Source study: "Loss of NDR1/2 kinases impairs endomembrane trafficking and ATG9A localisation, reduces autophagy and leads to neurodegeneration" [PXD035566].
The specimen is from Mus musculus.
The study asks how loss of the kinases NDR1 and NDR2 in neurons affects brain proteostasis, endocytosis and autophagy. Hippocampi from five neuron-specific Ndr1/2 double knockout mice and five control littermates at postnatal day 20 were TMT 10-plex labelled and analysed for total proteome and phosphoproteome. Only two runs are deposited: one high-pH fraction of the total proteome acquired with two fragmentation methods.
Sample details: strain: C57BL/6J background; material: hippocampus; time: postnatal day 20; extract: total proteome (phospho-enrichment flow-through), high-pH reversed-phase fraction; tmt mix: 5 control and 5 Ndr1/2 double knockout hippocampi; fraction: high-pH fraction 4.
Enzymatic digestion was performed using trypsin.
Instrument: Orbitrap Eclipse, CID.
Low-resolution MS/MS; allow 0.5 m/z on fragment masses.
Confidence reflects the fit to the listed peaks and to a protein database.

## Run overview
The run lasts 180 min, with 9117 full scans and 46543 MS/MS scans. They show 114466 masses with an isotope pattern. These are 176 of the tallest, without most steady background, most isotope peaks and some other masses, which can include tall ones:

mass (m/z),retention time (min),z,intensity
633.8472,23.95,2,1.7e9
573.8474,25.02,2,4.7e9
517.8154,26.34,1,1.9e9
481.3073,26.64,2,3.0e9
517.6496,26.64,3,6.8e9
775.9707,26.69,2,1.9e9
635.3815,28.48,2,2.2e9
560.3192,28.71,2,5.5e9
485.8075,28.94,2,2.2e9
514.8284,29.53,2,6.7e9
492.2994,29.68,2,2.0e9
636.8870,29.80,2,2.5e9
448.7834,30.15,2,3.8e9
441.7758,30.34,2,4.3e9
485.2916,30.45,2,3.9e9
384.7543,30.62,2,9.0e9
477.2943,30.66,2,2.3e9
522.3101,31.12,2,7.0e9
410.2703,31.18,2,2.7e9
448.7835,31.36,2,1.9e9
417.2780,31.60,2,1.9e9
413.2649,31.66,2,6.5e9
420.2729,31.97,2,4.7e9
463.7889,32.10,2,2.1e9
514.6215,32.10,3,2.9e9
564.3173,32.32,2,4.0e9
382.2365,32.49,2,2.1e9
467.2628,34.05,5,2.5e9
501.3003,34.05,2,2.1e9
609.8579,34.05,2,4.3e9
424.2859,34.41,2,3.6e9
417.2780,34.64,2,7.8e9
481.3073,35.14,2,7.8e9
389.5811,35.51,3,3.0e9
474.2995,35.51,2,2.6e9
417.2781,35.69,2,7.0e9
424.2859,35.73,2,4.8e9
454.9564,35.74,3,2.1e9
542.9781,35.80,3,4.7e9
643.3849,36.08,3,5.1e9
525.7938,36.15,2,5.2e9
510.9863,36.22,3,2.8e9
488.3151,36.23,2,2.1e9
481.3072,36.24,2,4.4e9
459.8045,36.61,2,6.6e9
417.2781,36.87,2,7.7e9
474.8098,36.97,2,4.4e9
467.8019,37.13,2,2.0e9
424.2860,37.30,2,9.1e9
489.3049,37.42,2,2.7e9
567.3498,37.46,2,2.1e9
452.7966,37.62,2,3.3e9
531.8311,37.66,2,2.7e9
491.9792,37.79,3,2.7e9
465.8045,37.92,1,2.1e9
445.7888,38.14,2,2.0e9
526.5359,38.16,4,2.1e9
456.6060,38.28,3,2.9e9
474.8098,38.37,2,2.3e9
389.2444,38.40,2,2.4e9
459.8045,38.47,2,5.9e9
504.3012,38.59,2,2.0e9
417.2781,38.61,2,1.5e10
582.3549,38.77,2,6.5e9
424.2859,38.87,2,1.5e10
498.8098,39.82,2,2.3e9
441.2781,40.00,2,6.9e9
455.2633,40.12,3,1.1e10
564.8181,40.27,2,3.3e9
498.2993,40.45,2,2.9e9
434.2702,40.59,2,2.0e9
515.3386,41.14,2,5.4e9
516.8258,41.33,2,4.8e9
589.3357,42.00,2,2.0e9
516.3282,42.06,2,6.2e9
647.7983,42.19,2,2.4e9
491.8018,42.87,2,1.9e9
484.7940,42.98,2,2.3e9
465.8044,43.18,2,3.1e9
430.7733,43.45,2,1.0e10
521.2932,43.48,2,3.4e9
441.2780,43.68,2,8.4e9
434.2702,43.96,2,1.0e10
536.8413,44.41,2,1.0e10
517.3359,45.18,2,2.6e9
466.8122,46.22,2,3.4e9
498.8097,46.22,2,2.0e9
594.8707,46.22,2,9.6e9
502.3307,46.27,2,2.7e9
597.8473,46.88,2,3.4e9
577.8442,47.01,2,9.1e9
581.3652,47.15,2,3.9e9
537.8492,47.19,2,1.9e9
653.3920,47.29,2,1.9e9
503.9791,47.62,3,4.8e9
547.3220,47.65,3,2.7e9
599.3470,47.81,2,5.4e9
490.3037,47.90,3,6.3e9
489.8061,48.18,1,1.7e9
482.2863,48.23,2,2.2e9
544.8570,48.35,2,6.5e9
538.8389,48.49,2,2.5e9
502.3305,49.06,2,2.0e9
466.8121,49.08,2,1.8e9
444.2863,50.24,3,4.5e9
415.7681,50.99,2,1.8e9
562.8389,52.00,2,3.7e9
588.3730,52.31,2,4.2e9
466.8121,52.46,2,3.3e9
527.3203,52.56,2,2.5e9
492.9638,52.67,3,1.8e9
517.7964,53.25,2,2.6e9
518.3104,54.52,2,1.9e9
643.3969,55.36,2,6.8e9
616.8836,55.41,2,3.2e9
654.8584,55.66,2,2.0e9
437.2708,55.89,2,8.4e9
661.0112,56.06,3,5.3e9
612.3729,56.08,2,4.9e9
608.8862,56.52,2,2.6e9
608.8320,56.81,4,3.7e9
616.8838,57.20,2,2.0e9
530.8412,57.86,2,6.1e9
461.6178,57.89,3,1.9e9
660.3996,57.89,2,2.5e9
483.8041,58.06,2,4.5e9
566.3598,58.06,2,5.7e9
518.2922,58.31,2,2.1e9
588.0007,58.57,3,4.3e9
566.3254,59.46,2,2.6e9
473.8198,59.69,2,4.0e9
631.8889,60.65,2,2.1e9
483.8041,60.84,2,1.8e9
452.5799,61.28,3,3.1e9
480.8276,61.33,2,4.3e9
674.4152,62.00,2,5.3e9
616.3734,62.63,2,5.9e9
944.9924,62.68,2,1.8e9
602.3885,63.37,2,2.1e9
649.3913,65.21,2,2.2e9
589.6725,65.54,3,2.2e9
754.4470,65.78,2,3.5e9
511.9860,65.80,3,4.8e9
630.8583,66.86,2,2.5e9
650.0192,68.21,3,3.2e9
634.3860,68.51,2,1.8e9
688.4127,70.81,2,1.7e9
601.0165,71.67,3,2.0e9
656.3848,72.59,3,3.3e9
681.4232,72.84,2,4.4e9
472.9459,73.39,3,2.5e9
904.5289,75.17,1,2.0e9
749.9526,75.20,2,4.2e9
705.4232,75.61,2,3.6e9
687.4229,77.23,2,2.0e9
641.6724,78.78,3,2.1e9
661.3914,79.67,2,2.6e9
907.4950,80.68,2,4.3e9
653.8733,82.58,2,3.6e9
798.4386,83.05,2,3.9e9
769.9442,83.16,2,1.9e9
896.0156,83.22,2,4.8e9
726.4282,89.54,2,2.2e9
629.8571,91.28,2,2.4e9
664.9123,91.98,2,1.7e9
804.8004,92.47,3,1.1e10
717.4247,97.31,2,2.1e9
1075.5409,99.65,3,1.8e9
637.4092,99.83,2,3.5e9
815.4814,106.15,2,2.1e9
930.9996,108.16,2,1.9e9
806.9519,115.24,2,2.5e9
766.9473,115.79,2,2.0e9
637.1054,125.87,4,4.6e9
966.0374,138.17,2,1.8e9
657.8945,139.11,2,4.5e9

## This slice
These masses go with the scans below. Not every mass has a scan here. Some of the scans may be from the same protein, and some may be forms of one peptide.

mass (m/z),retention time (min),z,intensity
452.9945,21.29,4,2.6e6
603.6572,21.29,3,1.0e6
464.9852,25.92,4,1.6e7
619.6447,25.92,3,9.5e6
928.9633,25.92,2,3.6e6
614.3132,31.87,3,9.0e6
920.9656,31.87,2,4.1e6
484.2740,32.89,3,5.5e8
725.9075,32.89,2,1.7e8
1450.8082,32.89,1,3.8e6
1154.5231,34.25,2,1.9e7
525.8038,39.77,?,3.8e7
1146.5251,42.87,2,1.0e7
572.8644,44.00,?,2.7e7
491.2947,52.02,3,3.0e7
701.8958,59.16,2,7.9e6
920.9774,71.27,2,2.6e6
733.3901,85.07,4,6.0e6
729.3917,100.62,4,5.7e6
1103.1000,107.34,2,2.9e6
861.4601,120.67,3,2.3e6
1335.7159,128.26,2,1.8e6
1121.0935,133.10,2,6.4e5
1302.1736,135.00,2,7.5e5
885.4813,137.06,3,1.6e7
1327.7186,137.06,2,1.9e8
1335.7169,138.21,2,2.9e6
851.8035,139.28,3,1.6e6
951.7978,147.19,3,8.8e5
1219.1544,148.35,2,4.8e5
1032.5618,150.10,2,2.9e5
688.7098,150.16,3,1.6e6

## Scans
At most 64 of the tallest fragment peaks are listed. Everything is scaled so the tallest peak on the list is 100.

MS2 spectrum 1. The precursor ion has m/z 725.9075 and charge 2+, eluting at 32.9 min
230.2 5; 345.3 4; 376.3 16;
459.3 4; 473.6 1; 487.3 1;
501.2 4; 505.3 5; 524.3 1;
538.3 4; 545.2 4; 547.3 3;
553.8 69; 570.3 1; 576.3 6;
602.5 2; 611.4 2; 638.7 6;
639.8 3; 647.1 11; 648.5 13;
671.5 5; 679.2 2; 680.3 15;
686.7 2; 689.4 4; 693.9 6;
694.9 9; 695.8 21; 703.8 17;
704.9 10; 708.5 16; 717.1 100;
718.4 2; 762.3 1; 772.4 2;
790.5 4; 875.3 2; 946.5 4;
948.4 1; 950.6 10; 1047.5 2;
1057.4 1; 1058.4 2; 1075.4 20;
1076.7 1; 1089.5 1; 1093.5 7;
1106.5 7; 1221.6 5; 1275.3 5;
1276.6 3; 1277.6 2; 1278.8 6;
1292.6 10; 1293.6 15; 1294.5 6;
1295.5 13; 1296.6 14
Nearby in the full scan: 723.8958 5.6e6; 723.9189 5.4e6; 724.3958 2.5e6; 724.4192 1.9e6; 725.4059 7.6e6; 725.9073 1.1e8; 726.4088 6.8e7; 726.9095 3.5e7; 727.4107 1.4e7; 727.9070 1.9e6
Matched peaks:
376.3,y1
501.2,b2
505.3,y2
553.8,y7++
576.3,y3
671.5,y4-H2O
689.4,y4
717.1,prec-H2O++
762.3,b4
772.4,y5-H2O
790.5,y5
875.3,b5
946.5,b6
950.6,y6
1057.4,b7-H2O
1075.4,b7
1106.5,y7
Possible sequences:
- [+229.1629]-DRC[+57.0215]TLAEK[+229.1629] - 0.99
Source protein: Cofilin-1 (Cfl1, P18760)

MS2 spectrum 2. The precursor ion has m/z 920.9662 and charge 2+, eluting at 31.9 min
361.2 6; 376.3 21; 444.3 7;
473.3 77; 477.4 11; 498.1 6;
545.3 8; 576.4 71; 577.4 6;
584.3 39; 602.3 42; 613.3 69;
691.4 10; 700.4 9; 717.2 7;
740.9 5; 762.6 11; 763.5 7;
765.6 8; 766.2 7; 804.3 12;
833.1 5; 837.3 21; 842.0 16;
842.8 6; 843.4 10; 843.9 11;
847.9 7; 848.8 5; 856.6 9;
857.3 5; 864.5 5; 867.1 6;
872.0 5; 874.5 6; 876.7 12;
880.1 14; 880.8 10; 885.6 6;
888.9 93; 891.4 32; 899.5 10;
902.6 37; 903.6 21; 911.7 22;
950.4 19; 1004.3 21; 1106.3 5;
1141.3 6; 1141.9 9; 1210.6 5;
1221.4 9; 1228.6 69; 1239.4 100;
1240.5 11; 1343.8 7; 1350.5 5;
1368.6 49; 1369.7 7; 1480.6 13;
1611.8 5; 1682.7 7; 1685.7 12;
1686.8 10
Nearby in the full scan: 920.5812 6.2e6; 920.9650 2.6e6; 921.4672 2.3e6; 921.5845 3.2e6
Matched peaks:
361.2,b1
376.3,y1
473.3,y2
498.1,b2
584.3,y3-H2O
602.3,y3
613.3,b3
700.4,b4 or y4-NH3
717.2,y4
740.9,y11++
804.3,y5
837.3,b5
874.5,y6-NH3
891.4,y6
911.7,prec-H2O++
950.4,b6
1106.3,b8-H2O
1210.6,y9-H2O
1228.6,y9
1239.4,b9
1240.5,b9 M+1
1350.5,b10-H2O
1368.6,b10
1369.7,b10 M+1
1480.6,y11
Possible sequences:
- [+229.1629]-MHDSHLSSDEPK[+229.1629] - 0.99
Source protein: Excitatory amino acid transporter 2 (Slc1a2, P43006)

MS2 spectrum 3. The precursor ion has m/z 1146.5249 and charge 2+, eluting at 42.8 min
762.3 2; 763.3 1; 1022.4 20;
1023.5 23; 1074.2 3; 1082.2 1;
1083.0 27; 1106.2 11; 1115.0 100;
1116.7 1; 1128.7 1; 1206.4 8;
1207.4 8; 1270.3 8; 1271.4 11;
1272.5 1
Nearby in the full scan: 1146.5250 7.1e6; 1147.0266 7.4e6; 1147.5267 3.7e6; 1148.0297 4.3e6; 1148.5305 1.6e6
Matched peaks:
762.3,y6
763.3,y6 M+1
1022.4,y8
1270.3,b11
Possible sequences:
- [+229.1629]-M[+15.9949]GGGGTMNM[+15.9949]GDPYGSGGQK[+229.1629] - 0.25
- [+229.1629]-M[+15.9949]GGGGTM[+15.9949]NMGDPYGSGGQK[+229.1629] - 0.20
- [+229.1629]-MGGGGTM[+15.9949]NM[+15.9949]GDPYGSGGQK[+229.1629] - 0.15
- none of these - 0.40
These differ only in where the modification sits.
Source protein: Splicing factor, proline- and glutamine-rich (Sfpq, Q8VIJ6), if the peptide is right

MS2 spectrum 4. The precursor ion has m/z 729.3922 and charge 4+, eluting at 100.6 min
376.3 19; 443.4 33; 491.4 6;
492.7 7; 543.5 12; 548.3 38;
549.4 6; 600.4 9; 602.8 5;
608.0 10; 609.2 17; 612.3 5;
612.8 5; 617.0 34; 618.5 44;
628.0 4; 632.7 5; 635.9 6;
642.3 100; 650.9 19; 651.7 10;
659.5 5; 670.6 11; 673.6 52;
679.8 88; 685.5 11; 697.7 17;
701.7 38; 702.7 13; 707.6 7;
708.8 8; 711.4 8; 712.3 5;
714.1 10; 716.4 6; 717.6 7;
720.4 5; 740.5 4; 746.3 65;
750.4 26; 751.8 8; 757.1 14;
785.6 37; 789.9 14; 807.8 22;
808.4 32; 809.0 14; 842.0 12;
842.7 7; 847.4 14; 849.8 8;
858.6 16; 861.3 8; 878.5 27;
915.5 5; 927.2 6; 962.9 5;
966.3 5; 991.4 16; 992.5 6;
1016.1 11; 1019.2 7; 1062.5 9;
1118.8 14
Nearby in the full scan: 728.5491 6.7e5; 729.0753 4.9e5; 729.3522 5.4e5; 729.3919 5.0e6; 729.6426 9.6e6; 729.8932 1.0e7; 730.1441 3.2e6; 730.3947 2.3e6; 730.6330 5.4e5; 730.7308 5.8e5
Matched peaks:
376.3,y1
443.4,b6++
491.4,y2
543.5,b8++
548.3,y3
549.4,y3 M+1
600.4,y9++
617.0,b9++
618.5,b15+++
642.3,b16+++
650.9,y10++
673.6,b10++
679.8,b17+++
701.7,b11++
708.8,y11++
746.3,b19+++
750.4,y5
757.1,y12++
785.6,y13++
789.9,b20+++
808.4,b13++
809.0,b21+++
842.0,y14++
847.4,b22+++
858.6,b14++
878.5,y6
915.5,y15++
927.2,b15++
1019.2,b17++
1062.5,y8
1118.8,b19++
Possible sequences:
- [+229.1629]-RLAAEDVTFIGPDTHAIQAMGDK[+229.1629] - 0.99
Source protein: Propionyl-CoA carboxylase alpha chain, mitochondrial (Pcca, Q91ZA3)

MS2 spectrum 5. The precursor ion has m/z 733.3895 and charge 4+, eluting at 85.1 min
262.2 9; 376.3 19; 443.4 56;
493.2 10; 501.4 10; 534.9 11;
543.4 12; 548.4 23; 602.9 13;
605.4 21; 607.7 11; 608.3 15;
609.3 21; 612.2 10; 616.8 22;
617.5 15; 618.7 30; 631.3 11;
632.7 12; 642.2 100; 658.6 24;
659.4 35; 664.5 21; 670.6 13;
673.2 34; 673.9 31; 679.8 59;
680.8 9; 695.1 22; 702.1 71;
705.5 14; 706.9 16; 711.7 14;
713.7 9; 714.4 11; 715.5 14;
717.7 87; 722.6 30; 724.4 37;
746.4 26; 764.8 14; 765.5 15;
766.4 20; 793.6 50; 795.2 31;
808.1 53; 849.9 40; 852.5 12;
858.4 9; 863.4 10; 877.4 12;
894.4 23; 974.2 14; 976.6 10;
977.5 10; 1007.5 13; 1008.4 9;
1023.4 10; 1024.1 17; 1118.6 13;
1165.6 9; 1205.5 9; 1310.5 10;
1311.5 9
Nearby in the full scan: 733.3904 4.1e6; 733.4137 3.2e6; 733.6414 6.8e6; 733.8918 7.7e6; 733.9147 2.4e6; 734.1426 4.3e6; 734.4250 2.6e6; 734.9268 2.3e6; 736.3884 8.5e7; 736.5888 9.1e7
Compared with scan 4, this peptide measures about 15.99 Da heavier. The peaks in common include that scan's b14++, b15+++, b16+++, b17+++, b19++, b19+++, y1 and y3. Moved by the same mass, divided by the ion's charge: scan 4's b20+++ to 795.2, b22+++ to 852.5, y5 to 766.4, y6 to 894.4, y12++ to 764.8.
Matched peaks:
376.3,y1
443.4,b6++
543.4,b8++
548.4,y3
616.8,b9++
618.7,b15+++
642.2,b16+++
673.2,b10++
679.8,b17+++
695.1,y4
702.1,b11++
722.6,b18+++
746.4,b19+++
764.8,y12++
766.4,y5
793.6,y13++
795.2,b20+++
808.1,b13++
849.9,y14++
852.5,b22+++
858.4,b14++
877.4,y6-NH3
894.4,y6
974.2,y16++
1007.5,y7
1008.4,y7 M+1
1023.4,y17++
1118.6,b19++
Possible sequences:
- [+229.1629]-RLAAEDVTFIGPDTHAIQAM[+15.9949]GDK[+229.1629] - 0.99
Source protein: Propionyl-CoA carboxylase alpha chain, mitochondrial (Pcca, Q91ZA3)

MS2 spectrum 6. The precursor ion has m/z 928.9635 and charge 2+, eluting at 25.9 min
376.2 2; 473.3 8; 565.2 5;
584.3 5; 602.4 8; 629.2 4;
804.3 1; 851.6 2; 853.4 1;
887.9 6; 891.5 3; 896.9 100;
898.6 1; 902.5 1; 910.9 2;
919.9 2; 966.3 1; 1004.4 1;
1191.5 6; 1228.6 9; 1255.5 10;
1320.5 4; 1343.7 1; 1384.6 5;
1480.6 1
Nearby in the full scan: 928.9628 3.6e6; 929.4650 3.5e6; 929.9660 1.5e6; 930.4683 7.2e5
Relative to scan 2, the neutral mass is about 15.99 Da heavier. Recurring here: scan 2's y1, y2, y3, y5, y6, y9 and y11. Shifted by that mass: scan 2's b3 to 629.2, b5 to 853.4, b9 to 1255.5, b10 to 1384.6.
Matched peaks:
376.2,y1
473.3,y2
584.3,y3-H2O
602.4,y3
629.2,b3
804.3,y5
853.4,b5
891.5,y6
919.9,prec-H2O++
1228.6,y9
1255.5,b9
1343.7,y10
1384.6,b10
1480.6,y11
Possible sequences:
- [+229.1629]-M[+15.9949]HDSHLSSDEPK[+229.1629] - 0.99
Source protein: Excitatory amino acid transporter 2 (Slc1a2, P43006)

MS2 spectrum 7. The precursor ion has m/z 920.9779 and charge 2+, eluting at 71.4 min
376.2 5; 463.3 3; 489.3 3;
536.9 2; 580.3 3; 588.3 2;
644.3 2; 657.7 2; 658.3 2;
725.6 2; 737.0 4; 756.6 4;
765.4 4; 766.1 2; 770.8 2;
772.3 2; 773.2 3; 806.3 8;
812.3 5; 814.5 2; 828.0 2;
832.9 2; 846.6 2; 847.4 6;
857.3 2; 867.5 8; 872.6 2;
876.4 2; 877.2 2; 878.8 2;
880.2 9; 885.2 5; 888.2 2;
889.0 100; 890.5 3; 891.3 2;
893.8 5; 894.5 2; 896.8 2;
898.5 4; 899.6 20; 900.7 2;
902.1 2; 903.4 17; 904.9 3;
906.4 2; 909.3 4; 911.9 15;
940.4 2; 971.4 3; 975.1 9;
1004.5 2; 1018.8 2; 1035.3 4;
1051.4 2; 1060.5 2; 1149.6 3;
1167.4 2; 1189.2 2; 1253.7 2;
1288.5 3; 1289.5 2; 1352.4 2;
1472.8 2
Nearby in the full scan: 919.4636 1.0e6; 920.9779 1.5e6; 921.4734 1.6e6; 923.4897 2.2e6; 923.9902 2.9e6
Matched peaks:
376.2,y1
489.3,y2
588.3,y3
644.3,b4
773.2,b5
806.3,y4
903.4,y5-H2O or b6-NH3
911.9,prec-H2O++
1035.3,b7
Possible sequences:
- [+229.1629]-SNNVEM[+15.9949]DW[+31.9898]VLK[+229.1629] - 0.90
Source protein: Heterogeneous nuclear ribonucleoprotein H (Hnrnph1, O35737)

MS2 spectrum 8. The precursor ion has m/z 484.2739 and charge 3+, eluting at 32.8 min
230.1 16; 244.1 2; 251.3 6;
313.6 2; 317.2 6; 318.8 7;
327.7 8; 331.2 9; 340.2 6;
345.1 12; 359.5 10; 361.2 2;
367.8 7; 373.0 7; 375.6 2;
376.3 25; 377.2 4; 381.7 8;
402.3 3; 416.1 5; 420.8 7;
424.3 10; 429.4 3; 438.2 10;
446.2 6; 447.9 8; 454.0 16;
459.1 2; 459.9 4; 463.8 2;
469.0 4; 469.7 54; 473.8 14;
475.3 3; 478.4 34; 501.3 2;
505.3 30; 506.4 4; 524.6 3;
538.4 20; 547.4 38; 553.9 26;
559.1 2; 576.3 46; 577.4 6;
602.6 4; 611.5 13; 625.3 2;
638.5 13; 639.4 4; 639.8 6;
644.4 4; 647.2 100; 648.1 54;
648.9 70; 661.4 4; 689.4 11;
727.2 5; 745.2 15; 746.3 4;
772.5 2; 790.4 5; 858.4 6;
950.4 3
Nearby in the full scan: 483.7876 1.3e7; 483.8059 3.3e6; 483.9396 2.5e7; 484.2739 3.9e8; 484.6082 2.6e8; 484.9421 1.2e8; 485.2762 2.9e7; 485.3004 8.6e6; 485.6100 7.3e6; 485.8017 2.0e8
Same neutral mass as scan 1, in a different charge state and at about the same time. The peaks in common include scan 1's b2, y1, y2, y3, y4, y5 and y7++.
Matched peaks:
317.2,a1
331.2,b3++
345.1,b1 or y4++
376.3,y1
377.2,y1 M+1
381.7,b4++
438.2,b5++
473.8,b6++
478.4,prec-H2O+++
501.3,b2
505.3,y2
506.4,y2 M+1
538.4,b7++
553.9,y7++
576.3,y3
577.4,y3 M+1
661.4,b3
689.4,y4
772.5,y5-H2O
790.4,y5
858.4,b5-NH3
Possible sequences:
- [+229.1629]-DRC[+57.0215]TLAEK[+229.1629] - 0.99
Source protein: Cofilin-1 (Cfl1, P18760)

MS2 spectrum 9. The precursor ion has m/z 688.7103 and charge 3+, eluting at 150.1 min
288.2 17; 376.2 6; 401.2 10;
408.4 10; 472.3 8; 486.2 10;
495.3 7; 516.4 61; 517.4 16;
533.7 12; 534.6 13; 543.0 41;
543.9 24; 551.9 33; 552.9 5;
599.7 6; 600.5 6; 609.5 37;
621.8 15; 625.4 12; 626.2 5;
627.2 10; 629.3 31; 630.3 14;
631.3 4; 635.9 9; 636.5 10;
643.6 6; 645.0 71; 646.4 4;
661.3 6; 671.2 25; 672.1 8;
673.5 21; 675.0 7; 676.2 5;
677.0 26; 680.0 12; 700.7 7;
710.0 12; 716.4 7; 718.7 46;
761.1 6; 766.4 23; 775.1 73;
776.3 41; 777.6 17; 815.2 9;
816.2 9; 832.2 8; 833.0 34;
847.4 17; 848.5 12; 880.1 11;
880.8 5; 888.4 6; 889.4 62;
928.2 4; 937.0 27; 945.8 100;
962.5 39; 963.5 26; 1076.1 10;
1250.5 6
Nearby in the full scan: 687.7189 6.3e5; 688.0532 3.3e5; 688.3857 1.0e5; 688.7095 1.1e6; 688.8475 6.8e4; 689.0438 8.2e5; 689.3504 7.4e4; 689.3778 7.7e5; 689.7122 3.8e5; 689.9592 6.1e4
Matched peaks:
288.2,y2
401.2,y3
408.4,b5++
472.3,b2
495.3,b7++
516.4,y4
517.4,y4 M+1
551.9,b8++
609.5,b9++
625.4,y11++
629.3,y5
630.3,y5 M+1
635.9,b10-H2O++
645.0,b10++
675.0,y12++
716.4,b4
718.7,b11++
766.4,b12-NH3++ or b12-H2O++
775.1,b12++
815.2,b5
832.2,b13++
847.4,y7
880.1,b14-H2O++
889.4,b14++
945.8,b15++
962.5,y8
963.5,y8 M+1
Possible sequences:
- K[+229.1629]NDEVSSLDAFLDLIR - 0.98
Source protein: Excitatory amino acid transporter 2 (Slc1a2, P43006)

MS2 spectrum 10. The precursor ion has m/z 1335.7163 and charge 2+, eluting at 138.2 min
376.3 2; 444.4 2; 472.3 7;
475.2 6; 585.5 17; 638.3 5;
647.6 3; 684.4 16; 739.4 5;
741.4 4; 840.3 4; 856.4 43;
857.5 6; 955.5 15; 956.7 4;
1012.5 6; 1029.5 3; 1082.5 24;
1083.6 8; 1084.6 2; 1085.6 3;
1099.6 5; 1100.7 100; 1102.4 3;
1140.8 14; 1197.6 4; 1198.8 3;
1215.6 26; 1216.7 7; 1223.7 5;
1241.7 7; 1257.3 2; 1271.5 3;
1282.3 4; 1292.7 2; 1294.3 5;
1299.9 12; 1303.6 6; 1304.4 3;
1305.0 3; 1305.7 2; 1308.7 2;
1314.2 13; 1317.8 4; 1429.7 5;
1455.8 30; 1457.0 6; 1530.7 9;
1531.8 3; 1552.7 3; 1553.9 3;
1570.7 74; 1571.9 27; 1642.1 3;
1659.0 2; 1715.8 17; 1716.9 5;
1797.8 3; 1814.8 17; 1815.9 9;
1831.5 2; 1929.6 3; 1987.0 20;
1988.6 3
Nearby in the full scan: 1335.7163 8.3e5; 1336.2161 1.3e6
Matched peaks: no ion series assigned
Possible sequences: no peptide assigned

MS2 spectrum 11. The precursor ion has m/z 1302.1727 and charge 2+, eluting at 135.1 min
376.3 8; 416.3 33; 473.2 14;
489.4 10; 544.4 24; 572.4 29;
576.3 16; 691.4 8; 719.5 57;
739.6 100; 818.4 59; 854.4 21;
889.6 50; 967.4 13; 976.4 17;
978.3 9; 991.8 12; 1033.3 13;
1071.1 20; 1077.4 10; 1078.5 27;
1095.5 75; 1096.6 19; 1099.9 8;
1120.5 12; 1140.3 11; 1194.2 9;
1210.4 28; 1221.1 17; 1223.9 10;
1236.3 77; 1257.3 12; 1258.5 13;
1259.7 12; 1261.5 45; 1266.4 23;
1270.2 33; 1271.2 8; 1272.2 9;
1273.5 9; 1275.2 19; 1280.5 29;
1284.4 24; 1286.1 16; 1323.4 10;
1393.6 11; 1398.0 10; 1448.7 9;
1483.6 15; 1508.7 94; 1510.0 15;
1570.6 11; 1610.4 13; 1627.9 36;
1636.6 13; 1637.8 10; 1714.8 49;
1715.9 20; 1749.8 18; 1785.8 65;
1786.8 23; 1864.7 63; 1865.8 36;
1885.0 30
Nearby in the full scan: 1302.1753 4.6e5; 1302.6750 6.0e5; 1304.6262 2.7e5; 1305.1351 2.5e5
Matched peaks:
376.3,y1
416.3,b2
473.2,b3
489.4,y2
544.4,a4
572.4,b4
576.3,y3
691.4,a5
719.5,b5
739.6,y4
818.4,b6
854.4,y5
889.6,b7
967.4,y6
976.4,b8
1095.5,y7
1096.6,y7 M+1
1120.5,b10
1210.4,y8
1280.5,b11
1393.6,b12
1483.6,y10
1508.7,b13
1570.6,y11
1627.9,y12
1636.6,b14
1714.8,y13
1715.9,y13 M+1
1749.8,b15
1785.8,y14
1786.8,y14 M+1
1864.7,b16
1865.8,b16 M+1
1885.0,y15
Possible sequences:
- [+229.1629]-ADGVFVASGSC[+57.0215]LDQLDYSLK[+229.1629] - 0.99
Source protein: Plexin-C1 (Plxnc1, Q9QZC2)

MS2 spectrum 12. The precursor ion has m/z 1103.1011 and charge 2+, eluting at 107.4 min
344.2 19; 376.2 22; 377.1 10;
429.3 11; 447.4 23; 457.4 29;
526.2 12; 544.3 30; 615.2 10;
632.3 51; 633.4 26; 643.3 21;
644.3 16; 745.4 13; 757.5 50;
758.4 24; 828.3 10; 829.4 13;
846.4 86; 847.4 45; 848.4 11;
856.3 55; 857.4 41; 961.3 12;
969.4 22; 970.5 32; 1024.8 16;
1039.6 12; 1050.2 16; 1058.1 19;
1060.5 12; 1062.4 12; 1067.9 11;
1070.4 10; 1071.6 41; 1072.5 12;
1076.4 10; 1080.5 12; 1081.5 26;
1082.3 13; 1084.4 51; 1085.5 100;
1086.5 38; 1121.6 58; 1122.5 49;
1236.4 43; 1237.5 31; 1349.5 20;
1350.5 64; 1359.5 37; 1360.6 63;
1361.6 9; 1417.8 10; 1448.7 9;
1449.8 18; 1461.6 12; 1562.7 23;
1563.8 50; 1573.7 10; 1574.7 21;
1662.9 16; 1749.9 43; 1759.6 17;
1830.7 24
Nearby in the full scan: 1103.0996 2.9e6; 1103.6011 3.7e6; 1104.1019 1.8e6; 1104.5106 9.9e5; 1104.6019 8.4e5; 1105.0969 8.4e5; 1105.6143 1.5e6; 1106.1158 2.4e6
Matched peaks:
344.2,b1
376.2,y1
429.3,a2 or y2-H2O
447.4,y2
457.4,b2
526.2,b3-H2O
544.3,b3
615.2,a4 or y4-NH3
632.3,y4
633.4,y4 M+1
643.3,b4
745.4,y5
757.5,b5
758.4,b5 M+1
829.4,y6-NH3
846.4,y6
847.4,y6 M+1
856.3,b6
961.3,y7
969.4,b7
1084.4,b8
1121.6,y8
1122.5,y8 M+1
1236.4,y9
1237.5,y9 M+1
1349.5,y10
1359.5,b10
1448.7,y11
1562.7,y12
1573.7,b12
Possible sequences:
- [+229.1629]-NISVNVLDC[+57.0215]DTIGQAK[+229.1629] - 0.99
Source protein: Plexin-C1 (Plxnc1, Q9QZC2)

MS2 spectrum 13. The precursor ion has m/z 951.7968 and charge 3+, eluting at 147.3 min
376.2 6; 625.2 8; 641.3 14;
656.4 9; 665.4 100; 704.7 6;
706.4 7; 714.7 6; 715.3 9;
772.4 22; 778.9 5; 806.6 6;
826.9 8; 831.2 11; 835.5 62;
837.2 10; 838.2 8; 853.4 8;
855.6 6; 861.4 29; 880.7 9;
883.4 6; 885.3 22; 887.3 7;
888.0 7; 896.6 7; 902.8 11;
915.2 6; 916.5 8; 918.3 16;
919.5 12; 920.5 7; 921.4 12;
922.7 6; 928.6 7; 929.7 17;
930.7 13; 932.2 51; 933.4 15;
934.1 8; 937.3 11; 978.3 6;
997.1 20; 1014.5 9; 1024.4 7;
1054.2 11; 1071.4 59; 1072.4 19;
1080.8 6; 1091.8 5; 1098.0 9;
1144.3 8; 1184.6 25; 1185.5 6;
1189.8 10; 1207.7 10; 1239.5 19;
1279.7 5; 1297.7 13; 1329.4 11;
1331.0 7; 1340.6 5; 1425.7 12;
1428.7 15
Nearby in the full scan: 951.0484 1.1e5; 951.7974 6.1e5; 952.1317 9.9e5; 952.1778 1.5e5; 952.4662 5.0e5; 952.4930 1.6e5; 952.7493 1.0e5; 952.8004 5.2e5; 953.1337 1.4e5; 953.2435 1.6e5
Matched peaks:
641.3,y5
665.4,b10++ or y18+++
715.3,b11++
772.4,y6
778.9,b12++
835.5,b13++
855.6,y15++
861.4,b5
885.3,y7
932.2,b6
933.4,b6 M+1
997.1,y18++
1014.5,y8
1071.4,y9
1072.4,y9 M+1
1098.0,b18-H2O++
1184.6,y10
1185.5,y10 M+1
1279.7,y11-H2O
1297.7,y11
1329.4,b10
1340.6,b22++
1425.7,y12
1428.7,b11
Possible sequences:
- [+229.1629]-QVC[+57.0215]EDAPDNAVQLLGELMNQSHR - 0.99
Source protein: N-acetylgalactosamine kinase (Galk2, Q68FH4)

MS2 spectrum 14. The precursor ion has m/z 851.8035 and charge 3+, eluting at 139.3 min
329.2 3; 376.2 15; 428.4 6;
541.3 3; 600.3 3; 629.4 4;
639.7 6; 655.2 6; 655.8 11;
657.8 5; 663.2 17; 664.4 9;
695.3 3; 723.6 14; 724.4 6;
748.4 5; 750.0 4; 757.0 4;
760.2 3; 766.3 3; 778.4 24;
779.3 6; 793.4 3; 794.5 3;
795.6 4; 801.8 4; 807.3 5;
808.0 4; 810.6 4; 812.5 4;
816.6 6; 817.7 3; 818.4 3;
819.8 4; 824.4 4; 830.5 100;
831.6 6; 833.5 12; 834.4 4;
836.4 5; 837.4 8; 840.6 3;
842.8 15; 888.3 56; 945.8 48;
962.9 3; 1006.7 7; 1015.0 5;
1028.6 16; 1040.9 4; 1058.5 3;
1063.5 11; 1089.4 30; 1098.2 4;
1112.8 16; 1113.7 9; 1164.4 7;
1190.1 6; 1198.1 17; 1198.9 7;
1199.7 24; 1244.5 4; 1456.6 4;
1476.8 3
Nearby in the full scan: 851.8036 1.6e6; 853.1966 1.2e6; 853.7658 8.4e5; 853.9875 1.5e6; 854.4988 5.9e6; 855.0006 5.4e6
Matched peaks:
329.2,b1
376.2,y1
428.4,b2
541.3,b3
655.8,y9++
663.2,y4
664.4,y4 M+1
723.6,b5-H2O
757.0,b12++
778.4,y5
779.3,y5 M+1
812.5,y12++
830.5,b13++
888.3,b14++
945.8,b15++
962.9,y15++
1006.7,y16++
1063.5,y17++
1089.4,b18++
1112.8,y18++
Possible sequences:
- [+229.1629]-VVLSLSTQADRLFDDATDK[+229.1629] selected as M+1 - 0.99
Source protein: Brefeldin A-inhibited guanine nucleotide-exchange protein 3 (Arfgef3, Q3UGY8)

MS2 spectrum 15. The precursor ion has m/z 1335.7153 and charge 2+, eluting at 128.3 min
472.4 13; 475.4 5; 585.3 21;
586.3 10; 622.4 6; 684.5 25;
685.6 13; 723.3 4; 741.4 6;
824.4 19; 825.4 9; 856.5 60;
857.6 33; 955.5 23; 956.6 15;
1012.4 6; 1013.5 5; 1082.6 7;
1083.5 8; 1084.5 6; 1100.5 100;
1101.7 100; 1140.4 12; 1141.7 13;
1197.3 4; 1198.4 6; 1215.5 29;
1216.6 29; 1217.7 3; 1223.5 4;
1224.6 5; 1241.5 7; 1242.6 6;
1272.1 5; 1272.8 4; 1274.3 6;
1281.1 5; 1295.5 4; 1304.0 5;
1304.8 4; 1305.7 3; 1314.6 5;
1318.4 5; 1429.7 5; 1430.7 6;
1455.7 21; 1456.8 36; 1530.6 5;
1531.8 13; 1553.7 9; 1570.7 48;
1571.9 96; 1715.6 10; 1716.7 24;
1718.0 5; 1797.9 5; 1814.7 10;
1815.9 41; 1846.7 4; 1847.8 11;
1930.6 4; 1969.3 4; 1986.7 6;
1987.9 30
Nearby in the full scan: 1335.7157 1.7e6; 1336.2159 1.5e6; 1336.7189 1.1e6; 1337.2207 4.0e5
Matched peaks:
472.4,b2
475.4,y2
585.3,b3
586.3,b3 M+1
622.4,y3
684.5,b4
685.6,b4 M+1
741.4,b5
824.4,y5
825.4,y5 M+1
856.5,b6
857.6,b6 M+1
955.5,b7
956.6,b7 M+1
1012.4,b8
1082.6,y7-H2O
1083.5,y7-NH3
1084.5,y7-NH3 M+1
1100.5,y7
1140.4,b9
1215.5,y8
1223.5,b10-H2O
1224.6,b10-NH3
1241.5,b10
1242.6,b10 M+1
1429.7,y10
1430.7,y10 M+1
1455.7,b12
1530.6,y11
1553.7,b13-NH3
1570.7,b13
1715.6,y13
1797.9,y14-NH3
1814.7,y14
Possible sequences:
- [+229.1629]-EILVGDVGQTVDDP[+15.9949]YTTFVK[+229.1629] - 0.75
- none of these - 0.25
Source protein: Cofilin-1 (Cfl1, P18760), if the peptide is right

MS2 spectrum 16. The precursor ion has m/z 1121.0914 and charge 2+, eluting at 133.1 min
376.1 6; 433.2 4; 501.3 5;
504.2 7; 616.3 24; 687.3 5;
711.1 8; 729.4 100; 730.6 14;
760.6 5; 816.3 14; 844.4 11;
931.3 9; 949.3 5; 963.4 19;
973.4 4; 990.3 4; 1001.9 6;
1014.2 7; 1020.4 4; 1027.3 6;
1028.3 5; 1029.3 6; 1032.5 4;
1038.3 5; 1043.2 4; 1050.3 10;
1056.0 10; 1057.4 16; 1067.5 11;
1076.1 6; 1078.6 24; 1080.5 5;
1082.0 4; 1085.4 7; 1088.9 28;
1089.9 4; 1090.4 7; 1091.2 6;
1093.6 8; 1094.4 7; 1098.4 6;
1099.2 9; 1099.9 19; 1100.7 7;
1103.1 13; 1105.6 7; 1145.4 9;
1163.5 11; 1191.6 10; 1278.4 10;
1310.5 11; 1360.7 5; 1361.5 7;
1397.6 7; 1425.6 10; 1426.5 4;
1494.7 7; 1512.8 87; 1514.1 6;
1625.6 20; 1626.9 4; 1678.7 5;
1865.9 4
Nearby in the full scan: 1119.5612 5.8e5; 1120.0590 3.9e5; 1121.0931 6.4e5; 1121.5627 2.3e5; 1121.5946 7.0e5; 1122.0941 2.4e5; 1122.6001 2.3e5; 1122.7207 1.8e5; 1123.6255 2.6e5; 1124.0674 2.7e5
Matched peaks:
376.1,y1
433.2,y2
501.3,b3
504.2,y3
616.3,b4
687.3,b5
729.4,y5
730.6,y5 M+1
816.3,b6
844.4,y6
931.3,y7
963.4,b7
1032.5,b8-H2O
1050.3,b8
1078.6,y8
1145.4,b9-H2O
1163.5,b9
1191.6,y9
1278.4,y10
1310.5,b10
1397.6,b11
1425.6,y11
1426.5,y11 M+1
1494.7,b12-H2O
1512.8,b12
1625.6,y13
1865.9,b16
Possible sequences:
- [+229.1629]-SAIDAEFSLFSDPQAGK[+229.1629] - 0.99
Source protein: Protein unc-80 homolog (Unc80, Q8BLN6)

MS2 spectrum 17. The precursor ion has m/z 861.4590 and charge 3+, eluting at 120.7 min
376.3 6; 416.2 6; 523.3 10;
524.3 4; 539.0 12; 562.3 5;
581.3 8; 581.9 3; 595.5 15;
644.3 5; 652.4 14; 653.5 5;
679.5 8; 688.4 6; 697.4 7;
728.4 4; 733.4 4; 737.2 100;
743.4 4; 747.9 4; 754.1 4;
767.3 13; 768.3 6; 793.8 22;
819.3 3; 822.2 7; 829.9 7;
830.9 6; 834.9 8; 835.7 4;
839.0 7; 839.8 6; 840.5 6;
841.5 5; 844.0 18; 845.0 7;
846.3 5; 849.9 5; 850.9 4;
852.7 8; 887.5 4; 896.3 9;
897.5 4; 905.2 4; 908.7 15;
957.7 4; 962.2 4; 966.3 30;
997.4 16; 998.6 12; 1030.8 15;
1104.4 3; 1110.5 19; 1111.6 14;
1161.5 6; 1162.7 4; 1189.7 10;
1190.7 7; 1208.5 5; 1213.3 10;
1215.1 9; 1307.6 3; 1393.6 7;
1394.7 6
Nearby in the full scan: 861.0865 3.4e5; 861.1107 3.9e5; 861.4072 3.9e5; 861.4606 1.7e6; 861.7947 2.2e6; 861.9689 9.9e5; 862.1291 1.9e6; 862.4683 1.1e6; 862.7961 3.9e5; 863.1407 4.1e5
Matched peaks:
376.3,y1
523.3,y2
524.3,y2 M+1
539.0,b7++
595.5,b8++
652.4,y3
653.5,y3 M+1
679.5,b10++
697.4,y10++
737.2,b11++
754.1,y11++
767.3,y4
768.3,y4 M+1
793.8,b12++
834.9,b13-H2O++
844.0,b13++
887.5,b5-H2O
896.3,y5
897.5,y5 M+1
908.7,b14++
966.3,b15++
997.4,y6
1030.8,b16++
1110.5,y7
1111.6,y7 M+1
1189.7,b8
1190.7,b8 M+1
1208.5,y8-NH3
1393.6,y10
1394.7,y10 M+1
Possible sequences:
- [+229.1629]-C[+57.0215]RLFVGNLPADITEDEFK[+229.1629] - 0.99
Source protein: Splicing factor, proline- and glutamine-rich (Sfpq, Q8VIJ6)

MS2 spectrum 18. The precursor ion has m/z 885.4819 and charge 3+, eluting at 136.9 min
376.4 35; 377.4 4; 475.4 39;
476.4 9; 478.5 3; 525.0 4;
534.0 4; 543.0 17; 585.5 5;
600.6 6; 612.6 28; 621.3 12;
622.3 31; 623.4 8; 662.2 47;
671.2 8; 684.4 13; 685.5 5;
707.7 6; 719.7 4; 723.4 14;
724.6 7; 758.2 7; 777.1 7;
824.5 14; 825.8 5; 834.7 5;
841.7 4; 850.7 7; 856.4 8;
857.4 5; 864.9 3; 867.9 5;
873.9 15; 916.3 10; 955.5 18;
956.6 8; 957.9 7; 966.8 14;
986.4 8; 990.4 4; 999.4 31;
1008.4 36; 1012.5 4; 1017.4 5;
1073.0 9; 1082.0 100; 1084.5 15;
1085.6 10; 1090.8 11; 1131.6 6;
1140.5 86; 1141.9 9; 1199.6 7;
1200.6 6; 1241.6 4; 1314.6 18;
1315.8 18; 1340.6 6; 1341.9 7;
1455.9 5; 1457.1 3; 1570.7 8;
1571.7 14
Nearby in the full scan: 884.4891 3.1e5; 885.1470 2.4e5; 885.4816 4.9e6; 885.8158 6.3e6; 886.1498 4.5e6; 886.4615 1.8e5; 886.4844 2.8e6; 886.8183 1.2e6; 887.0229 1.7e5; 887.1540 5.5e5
Matched peaks:
376.4,y1
377.4,y1 M+1
475.4,y2
476.4,y2 M+1
543.0,y7++
585.5,b3
621.3,b10++
622.3,y3
623.4,y3 M+1
662.2,b11-H2O++
671.2,b11++
684.4,b4
685.5,b4 M+1
723.4,y4
724.6,y4 M+1
758.2,y11++
824.5,y5
856.4,b6
857.4,b6 M+1
916.3,b15++
955.5,b7
956.6,b7 M+1
966.8,b16++
986.4,y16++
1012.5,b8
1082.0,b18-H2O++
1084.5,y7
1085.6,y7 M+1
1090.8,b18++
1140.5,b9 or b19++
1199.6,y8
1200.6,y8 M+1
1241.6,b10
1314.6,y9
1340.6,b11
1570.7,b13
Possible sequences:
- [+229.1629]-EILVGDVGQTVDDPYTTFVK[+229.1629] - 0.99
Source protein: Cofilin-1 (Cfl1, P18760)

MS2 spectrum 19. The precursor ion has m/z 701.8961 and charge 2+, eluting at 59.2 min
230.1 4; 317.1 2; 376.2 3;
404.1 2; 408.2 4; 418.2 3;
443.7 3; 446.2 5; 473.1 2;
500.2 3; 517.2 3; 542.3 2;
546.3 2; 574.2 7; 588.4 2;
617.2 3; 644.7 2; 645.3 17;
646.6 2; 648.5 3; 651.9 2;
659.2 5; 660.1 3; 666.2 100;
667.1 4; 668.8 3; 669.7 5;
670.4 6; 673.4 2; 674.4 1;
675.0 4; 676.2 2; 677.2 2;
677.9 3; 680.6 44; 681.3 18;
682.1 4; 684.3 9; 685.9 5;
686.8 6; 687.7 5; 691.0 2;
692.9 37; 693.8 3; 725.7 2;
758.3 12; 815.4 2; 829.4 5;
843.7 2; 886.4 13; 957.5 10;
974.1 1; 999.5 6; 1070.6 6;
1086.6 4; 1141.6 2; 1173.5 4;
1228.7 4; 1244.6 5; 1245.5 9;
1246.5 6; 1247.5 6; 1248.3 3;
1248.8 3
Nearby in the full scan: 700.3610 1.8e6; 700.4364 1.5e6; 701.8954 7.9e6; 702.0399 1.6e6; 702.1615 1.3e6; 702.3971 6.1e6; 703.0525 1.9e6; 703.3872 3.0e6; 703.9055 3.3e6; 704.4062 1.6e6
Matched peaks:
317.1,b1
404.1,y4
418.2,a2
446.2,b2
500.2,y5-NH3
517.2,y5
546.3,a3
574.2,b3
617.2,a4
645.3,b4 or y7
692.9,prec-H2O++
758.3,b5 or y8
815.4,b6
829.4,y9
886.4,b7
957.5,y10
999.5,b8
1070.6,b9
1086.6,y11
1141.6,b10
1228.7,b11
Possible sequences:
- [+229.1629]-SEQAIGAIAASR - 0.99
Source protein: Plexin-C1 (Plxnc1, Q9QZC2)

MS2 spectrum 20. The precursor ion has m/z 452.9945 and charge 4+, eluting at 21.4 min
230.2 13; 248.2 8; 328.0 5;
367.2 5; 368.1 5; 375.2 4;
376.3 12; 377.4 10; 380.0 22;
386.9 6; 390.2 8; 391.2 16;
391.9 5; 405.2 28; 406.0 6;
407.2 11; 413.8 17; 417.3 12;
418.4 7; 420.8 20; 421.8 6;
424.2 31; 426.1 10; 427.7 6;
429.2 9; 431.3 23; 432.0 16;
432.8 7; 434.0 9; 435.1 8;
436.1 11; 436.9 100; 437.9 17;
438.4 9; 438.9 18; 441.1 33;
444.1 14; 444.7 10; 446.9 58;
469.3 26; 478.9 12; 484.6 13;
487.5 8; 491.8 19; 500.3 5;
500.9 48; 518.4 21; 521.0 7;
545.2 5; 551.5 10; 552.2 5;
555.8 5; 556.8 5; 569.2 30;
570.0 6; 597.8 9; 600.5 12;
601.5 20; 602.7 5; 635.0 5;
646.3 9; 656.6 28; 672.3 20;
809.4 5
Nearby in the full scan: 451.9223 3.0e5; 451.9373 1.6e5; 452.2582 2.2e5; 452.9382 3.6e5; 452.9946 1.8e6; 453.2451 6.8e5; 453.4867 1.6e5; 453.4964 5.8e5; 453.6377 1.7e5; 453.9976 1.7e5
Matched peaks:
376.3,y1
390.2,b1
405.2,b5++
436.9,y6++
469.3,b6++
500.3,b2-H2O
500.9,y7++
569.2,y8++
597.8,y9++
646.3,y10++
672.3,b4
809.4,b5
Possible sequences:
- [+229.1629]-C[+57.0215]QPGHQPARGDK[+229.1629] - 0.99
Source protein: Ephrin type-B receptor 6 (Ephb6, O08644)

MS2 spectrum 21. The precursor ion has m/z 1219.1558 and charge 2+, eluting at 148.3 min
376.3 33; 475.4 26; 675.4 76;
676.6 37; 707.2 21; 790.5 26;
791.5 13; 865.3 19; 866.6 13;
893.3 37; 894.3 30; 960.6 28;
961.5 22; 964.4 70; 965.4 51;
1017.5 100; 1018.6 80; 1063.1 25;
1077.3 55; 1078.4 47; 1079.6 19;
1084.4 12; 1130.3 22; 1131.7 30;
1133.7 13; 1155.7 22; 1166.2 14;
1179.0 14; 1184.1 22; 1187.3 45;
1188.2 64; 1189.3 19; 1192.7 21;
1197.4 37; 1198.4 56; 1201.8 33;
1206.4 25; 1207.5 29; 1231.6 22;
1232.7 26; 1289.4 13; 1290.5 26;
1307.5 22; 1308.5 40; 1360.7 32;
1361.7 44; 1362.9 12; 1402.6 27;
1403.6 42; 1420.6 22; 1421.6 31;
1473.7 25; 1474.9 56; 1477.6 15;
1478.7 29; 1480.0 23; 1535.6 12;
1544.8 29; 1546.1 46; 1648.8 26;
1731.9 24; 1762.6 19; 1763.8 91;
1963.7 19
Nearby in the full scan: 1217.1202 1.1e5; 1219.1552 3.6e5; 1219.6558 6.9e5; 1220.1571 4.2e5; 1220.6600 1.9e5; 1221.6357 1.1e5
Matched peaks:
376.3,y1
475.4,y2
675.4,y4
676.6,y4 M+1
707.2,b4
790.5,y5
791.5,y5 M+1
865.3,a5
893.3,b5
960.6,y7
964.4,b6
965.4,b6 M+1
1017.5,y8
1018.6,y8 M+1
1077.3,b7
1078.4,b7 M+1
1206.4,b8
1231.6,y10
1289.4,b9-H2O
1307.5,b9
1360.7,y11
1402.6,b10-H2O
1420.6,b10
1473.7,y12
1477.6,b11
1544.8,y13
1762.6,b14
Possible sequences:
- [+229.1629]-ESC[+57.0215]TWALETLGGLDTVVK[+229.1629] - 0.99
Source protein: Brefeldin A-inhibited guanine nucleotide-exchange protein 3 (Arfgef3, Q3UGY8)

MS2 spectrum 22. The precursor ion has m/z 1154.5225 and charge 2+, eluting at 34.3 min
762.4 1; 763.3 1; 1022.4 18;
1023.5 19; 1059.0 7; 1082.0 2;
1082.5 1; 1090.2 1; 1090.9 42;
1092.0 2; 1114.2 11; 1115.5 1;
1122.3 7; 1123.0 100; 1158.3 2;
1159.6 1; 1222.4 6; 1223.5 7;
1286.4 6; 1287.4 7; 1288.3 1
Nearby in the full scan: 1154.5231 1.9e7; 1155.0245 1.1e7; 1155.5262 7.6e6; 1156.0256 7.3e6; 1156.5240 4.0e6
Matched peaks:
762.4,y6
1022.4,y8
1114.2,b9
1286.4,b11
Possible sequences:
- [+229.1629]-M[+15.9949]GGGGTM[+31.9898]NMGDPYGSGGQK[+229.1629] - 0.15
- [+229.1629]-M[+15.9949]GGGGTMNM[+31.9898]GDPYGSGGQK[+229.1629] - 0.15
- [+229.1629]-MGGGGTM[+31.9898]NM[+15.9949]GDPYGSGGQK[+229.1629] - 0.10
- none of these - 0.60
These differ only in where the modification sits.
Source protein: Splicing factor, proline- and glutamine-rich (Sfpq, Q8VIJ6), if the peptide is right

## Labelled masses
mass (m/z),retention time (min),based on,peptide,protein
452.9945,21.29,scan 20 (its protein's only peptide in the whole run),[+229.1629]-C[+57.0215]QPGHQPARGDK[+229.1629],Ephb6 (rests on one peptide)
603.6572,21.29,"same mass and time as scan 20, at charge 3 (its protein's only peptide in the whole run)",[+229.1629]-C[+57.0215]QPGHQPARGDK[+229.1629],Ephb6 (rests on one peptide)
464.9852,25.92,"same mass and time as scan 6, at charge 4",[+229.1629]-M[+15.9949]HDSHLSSDEPK[+229.1629],Slc1a2
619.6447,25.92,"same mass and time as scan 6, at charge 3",[+229.1629]-M[+15.9949]HDSHLSSDEPK[+229.1629],Slc1a2
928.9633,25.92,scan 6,[+229.1629]-M[+15.9949]HDSHLSSDEPK[+229.1629],Slc1a2
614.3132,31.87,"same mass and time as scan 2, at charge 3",[+229.1629]-MHDSHLSSDEPK[+229.1629],Slc1a2
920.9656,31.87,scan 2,[+229.1629]-MHDSHLSSDEPK[+229.1629],Slc1a2
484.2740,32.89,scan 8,[+229.1629]-DRC[+57.0215]TLAEK[+229.1629],Cfl1
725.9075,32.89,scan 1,[+229.1629]-DRC[+57.0215]TLAEK[+229.1629],Cfl1
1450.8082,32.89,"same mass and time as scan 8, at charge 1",[+229.1629]-DRC[+57.0215]TLAEK[+229.1629],Cfl1
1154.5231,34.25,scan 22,[+229.1629]-M[+15.9949]GGGGTM[+31.9898]NMGDPYGSGGQK[+229.1629] (only a guess),"Sfpq, if the peptide is right"
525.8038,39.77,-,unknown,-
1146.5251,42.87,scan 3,[+229.1629]-M[+15.9949]GGGGTMNM[+15.9949]GDPYGSGGQK[+229.1629] (only a guess),"Sfpq, if the peptide is right"
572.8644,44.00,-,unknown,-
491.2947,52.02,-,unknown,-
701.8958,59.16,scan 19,[+229.1629]-SEQAIGAIAASR,Plxnc1
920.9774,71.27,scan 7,[+229.1629]-SNNVEM[+15.9949]DW[+31.9898]VLK[+229.1629],Hnrnph1
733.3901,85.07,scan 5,[+229.1629]-RLAAEDVTFIGPDTHAIQAM[+15.9949]GDK[+229.1629],Pcca
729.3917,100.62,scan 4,[+229.1629]-RLAAEDVTFIGPDTHAIQAMGDK[+229.1629],Pcca
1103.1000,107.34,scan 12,[+229.1629]-NISVNVLDC[+57.0215]DTIGQAK[+229.1629],Plxnc1
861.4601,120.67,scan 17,[+229.1629]-C[+57.0215]RLFVGNLPADITEDEFK[+229.1629],Sfpq
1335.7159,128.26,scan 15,[+229.1629]-EILVGDVGQTVDDP[+15.9949]YTTFVK[+229.1629] (uncertain),"Cfl1, if the peptide is right"
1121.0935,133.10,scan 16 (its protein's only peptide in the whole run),[+229.1629]-SAIDAEFSLFSDPQAGK[+229.1629],Unc80 (rests on one peptide)
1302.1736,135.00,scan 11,[+229.1629]-ADGVFVASGSC[+57.0215]LDQLDYSLK[+229.1629],Plxnc1
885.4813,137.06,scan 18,[+229.1629]-EILVGDVGQTVDDPYTTFVK[+229.1629],Cfl1
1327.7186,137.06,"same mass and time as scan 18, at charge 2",[+229.1629]-EILVGDVGQTVDDPYTTFVK[+229.1629],Cfl1
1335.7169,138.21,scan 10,unknown,-
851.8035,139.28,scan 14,[+229.1629]-VVLSLSTQADRLFDDATDK[+229.1629] selected as M+1,Arfgef3
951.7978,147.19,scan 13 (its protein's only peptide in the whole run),[+229.1629]-QVC[+57.0215]EDAPDNAVQLLGELMNQSHR,Galk2 (rests on one peptide)
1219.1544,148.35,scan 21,[+229.1629]-ESC[+57.0215]TWALETLGGLDTVVK[+229.1629],Arfgef3
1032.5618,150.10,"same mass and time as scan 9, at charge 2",K[+229.1629]NDEVSSLDAFLDLIR,Slc1a2
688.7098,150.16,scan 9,K[+229.1629]NDEVSSLDAFLDLIR,Slc1a2

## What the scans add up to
- Scans 1, 8 and 18: 2 peptides of Cofilin-1 (Cfl1, P18760). These scans cover residues 54-73 and 145-152 of its 166 residues. Scan 15 may belong here too.
- Scans 2, 6 and 9: 2 peptides of Excitatory amino acid transporter 2 (Slc1a2, P43006). These scans cover residues 18-29 and 158-173 of its 572 residues.
- Scans 11, 12 and 19: 3 peptides of Plexin-C1 (Plxnc1, Q9QZC2). These scans cover residues 42-73 and 1225-1240 of its 1574 residues.
- Scans 14 and 21: 2 peptides of Brefeldin A-inhibited guanine nucleotide-exchange protein 3 (Arfgef3, Q3UGY8). These scans cover residues 22-39 and 1108-1126 of its 2170 residues.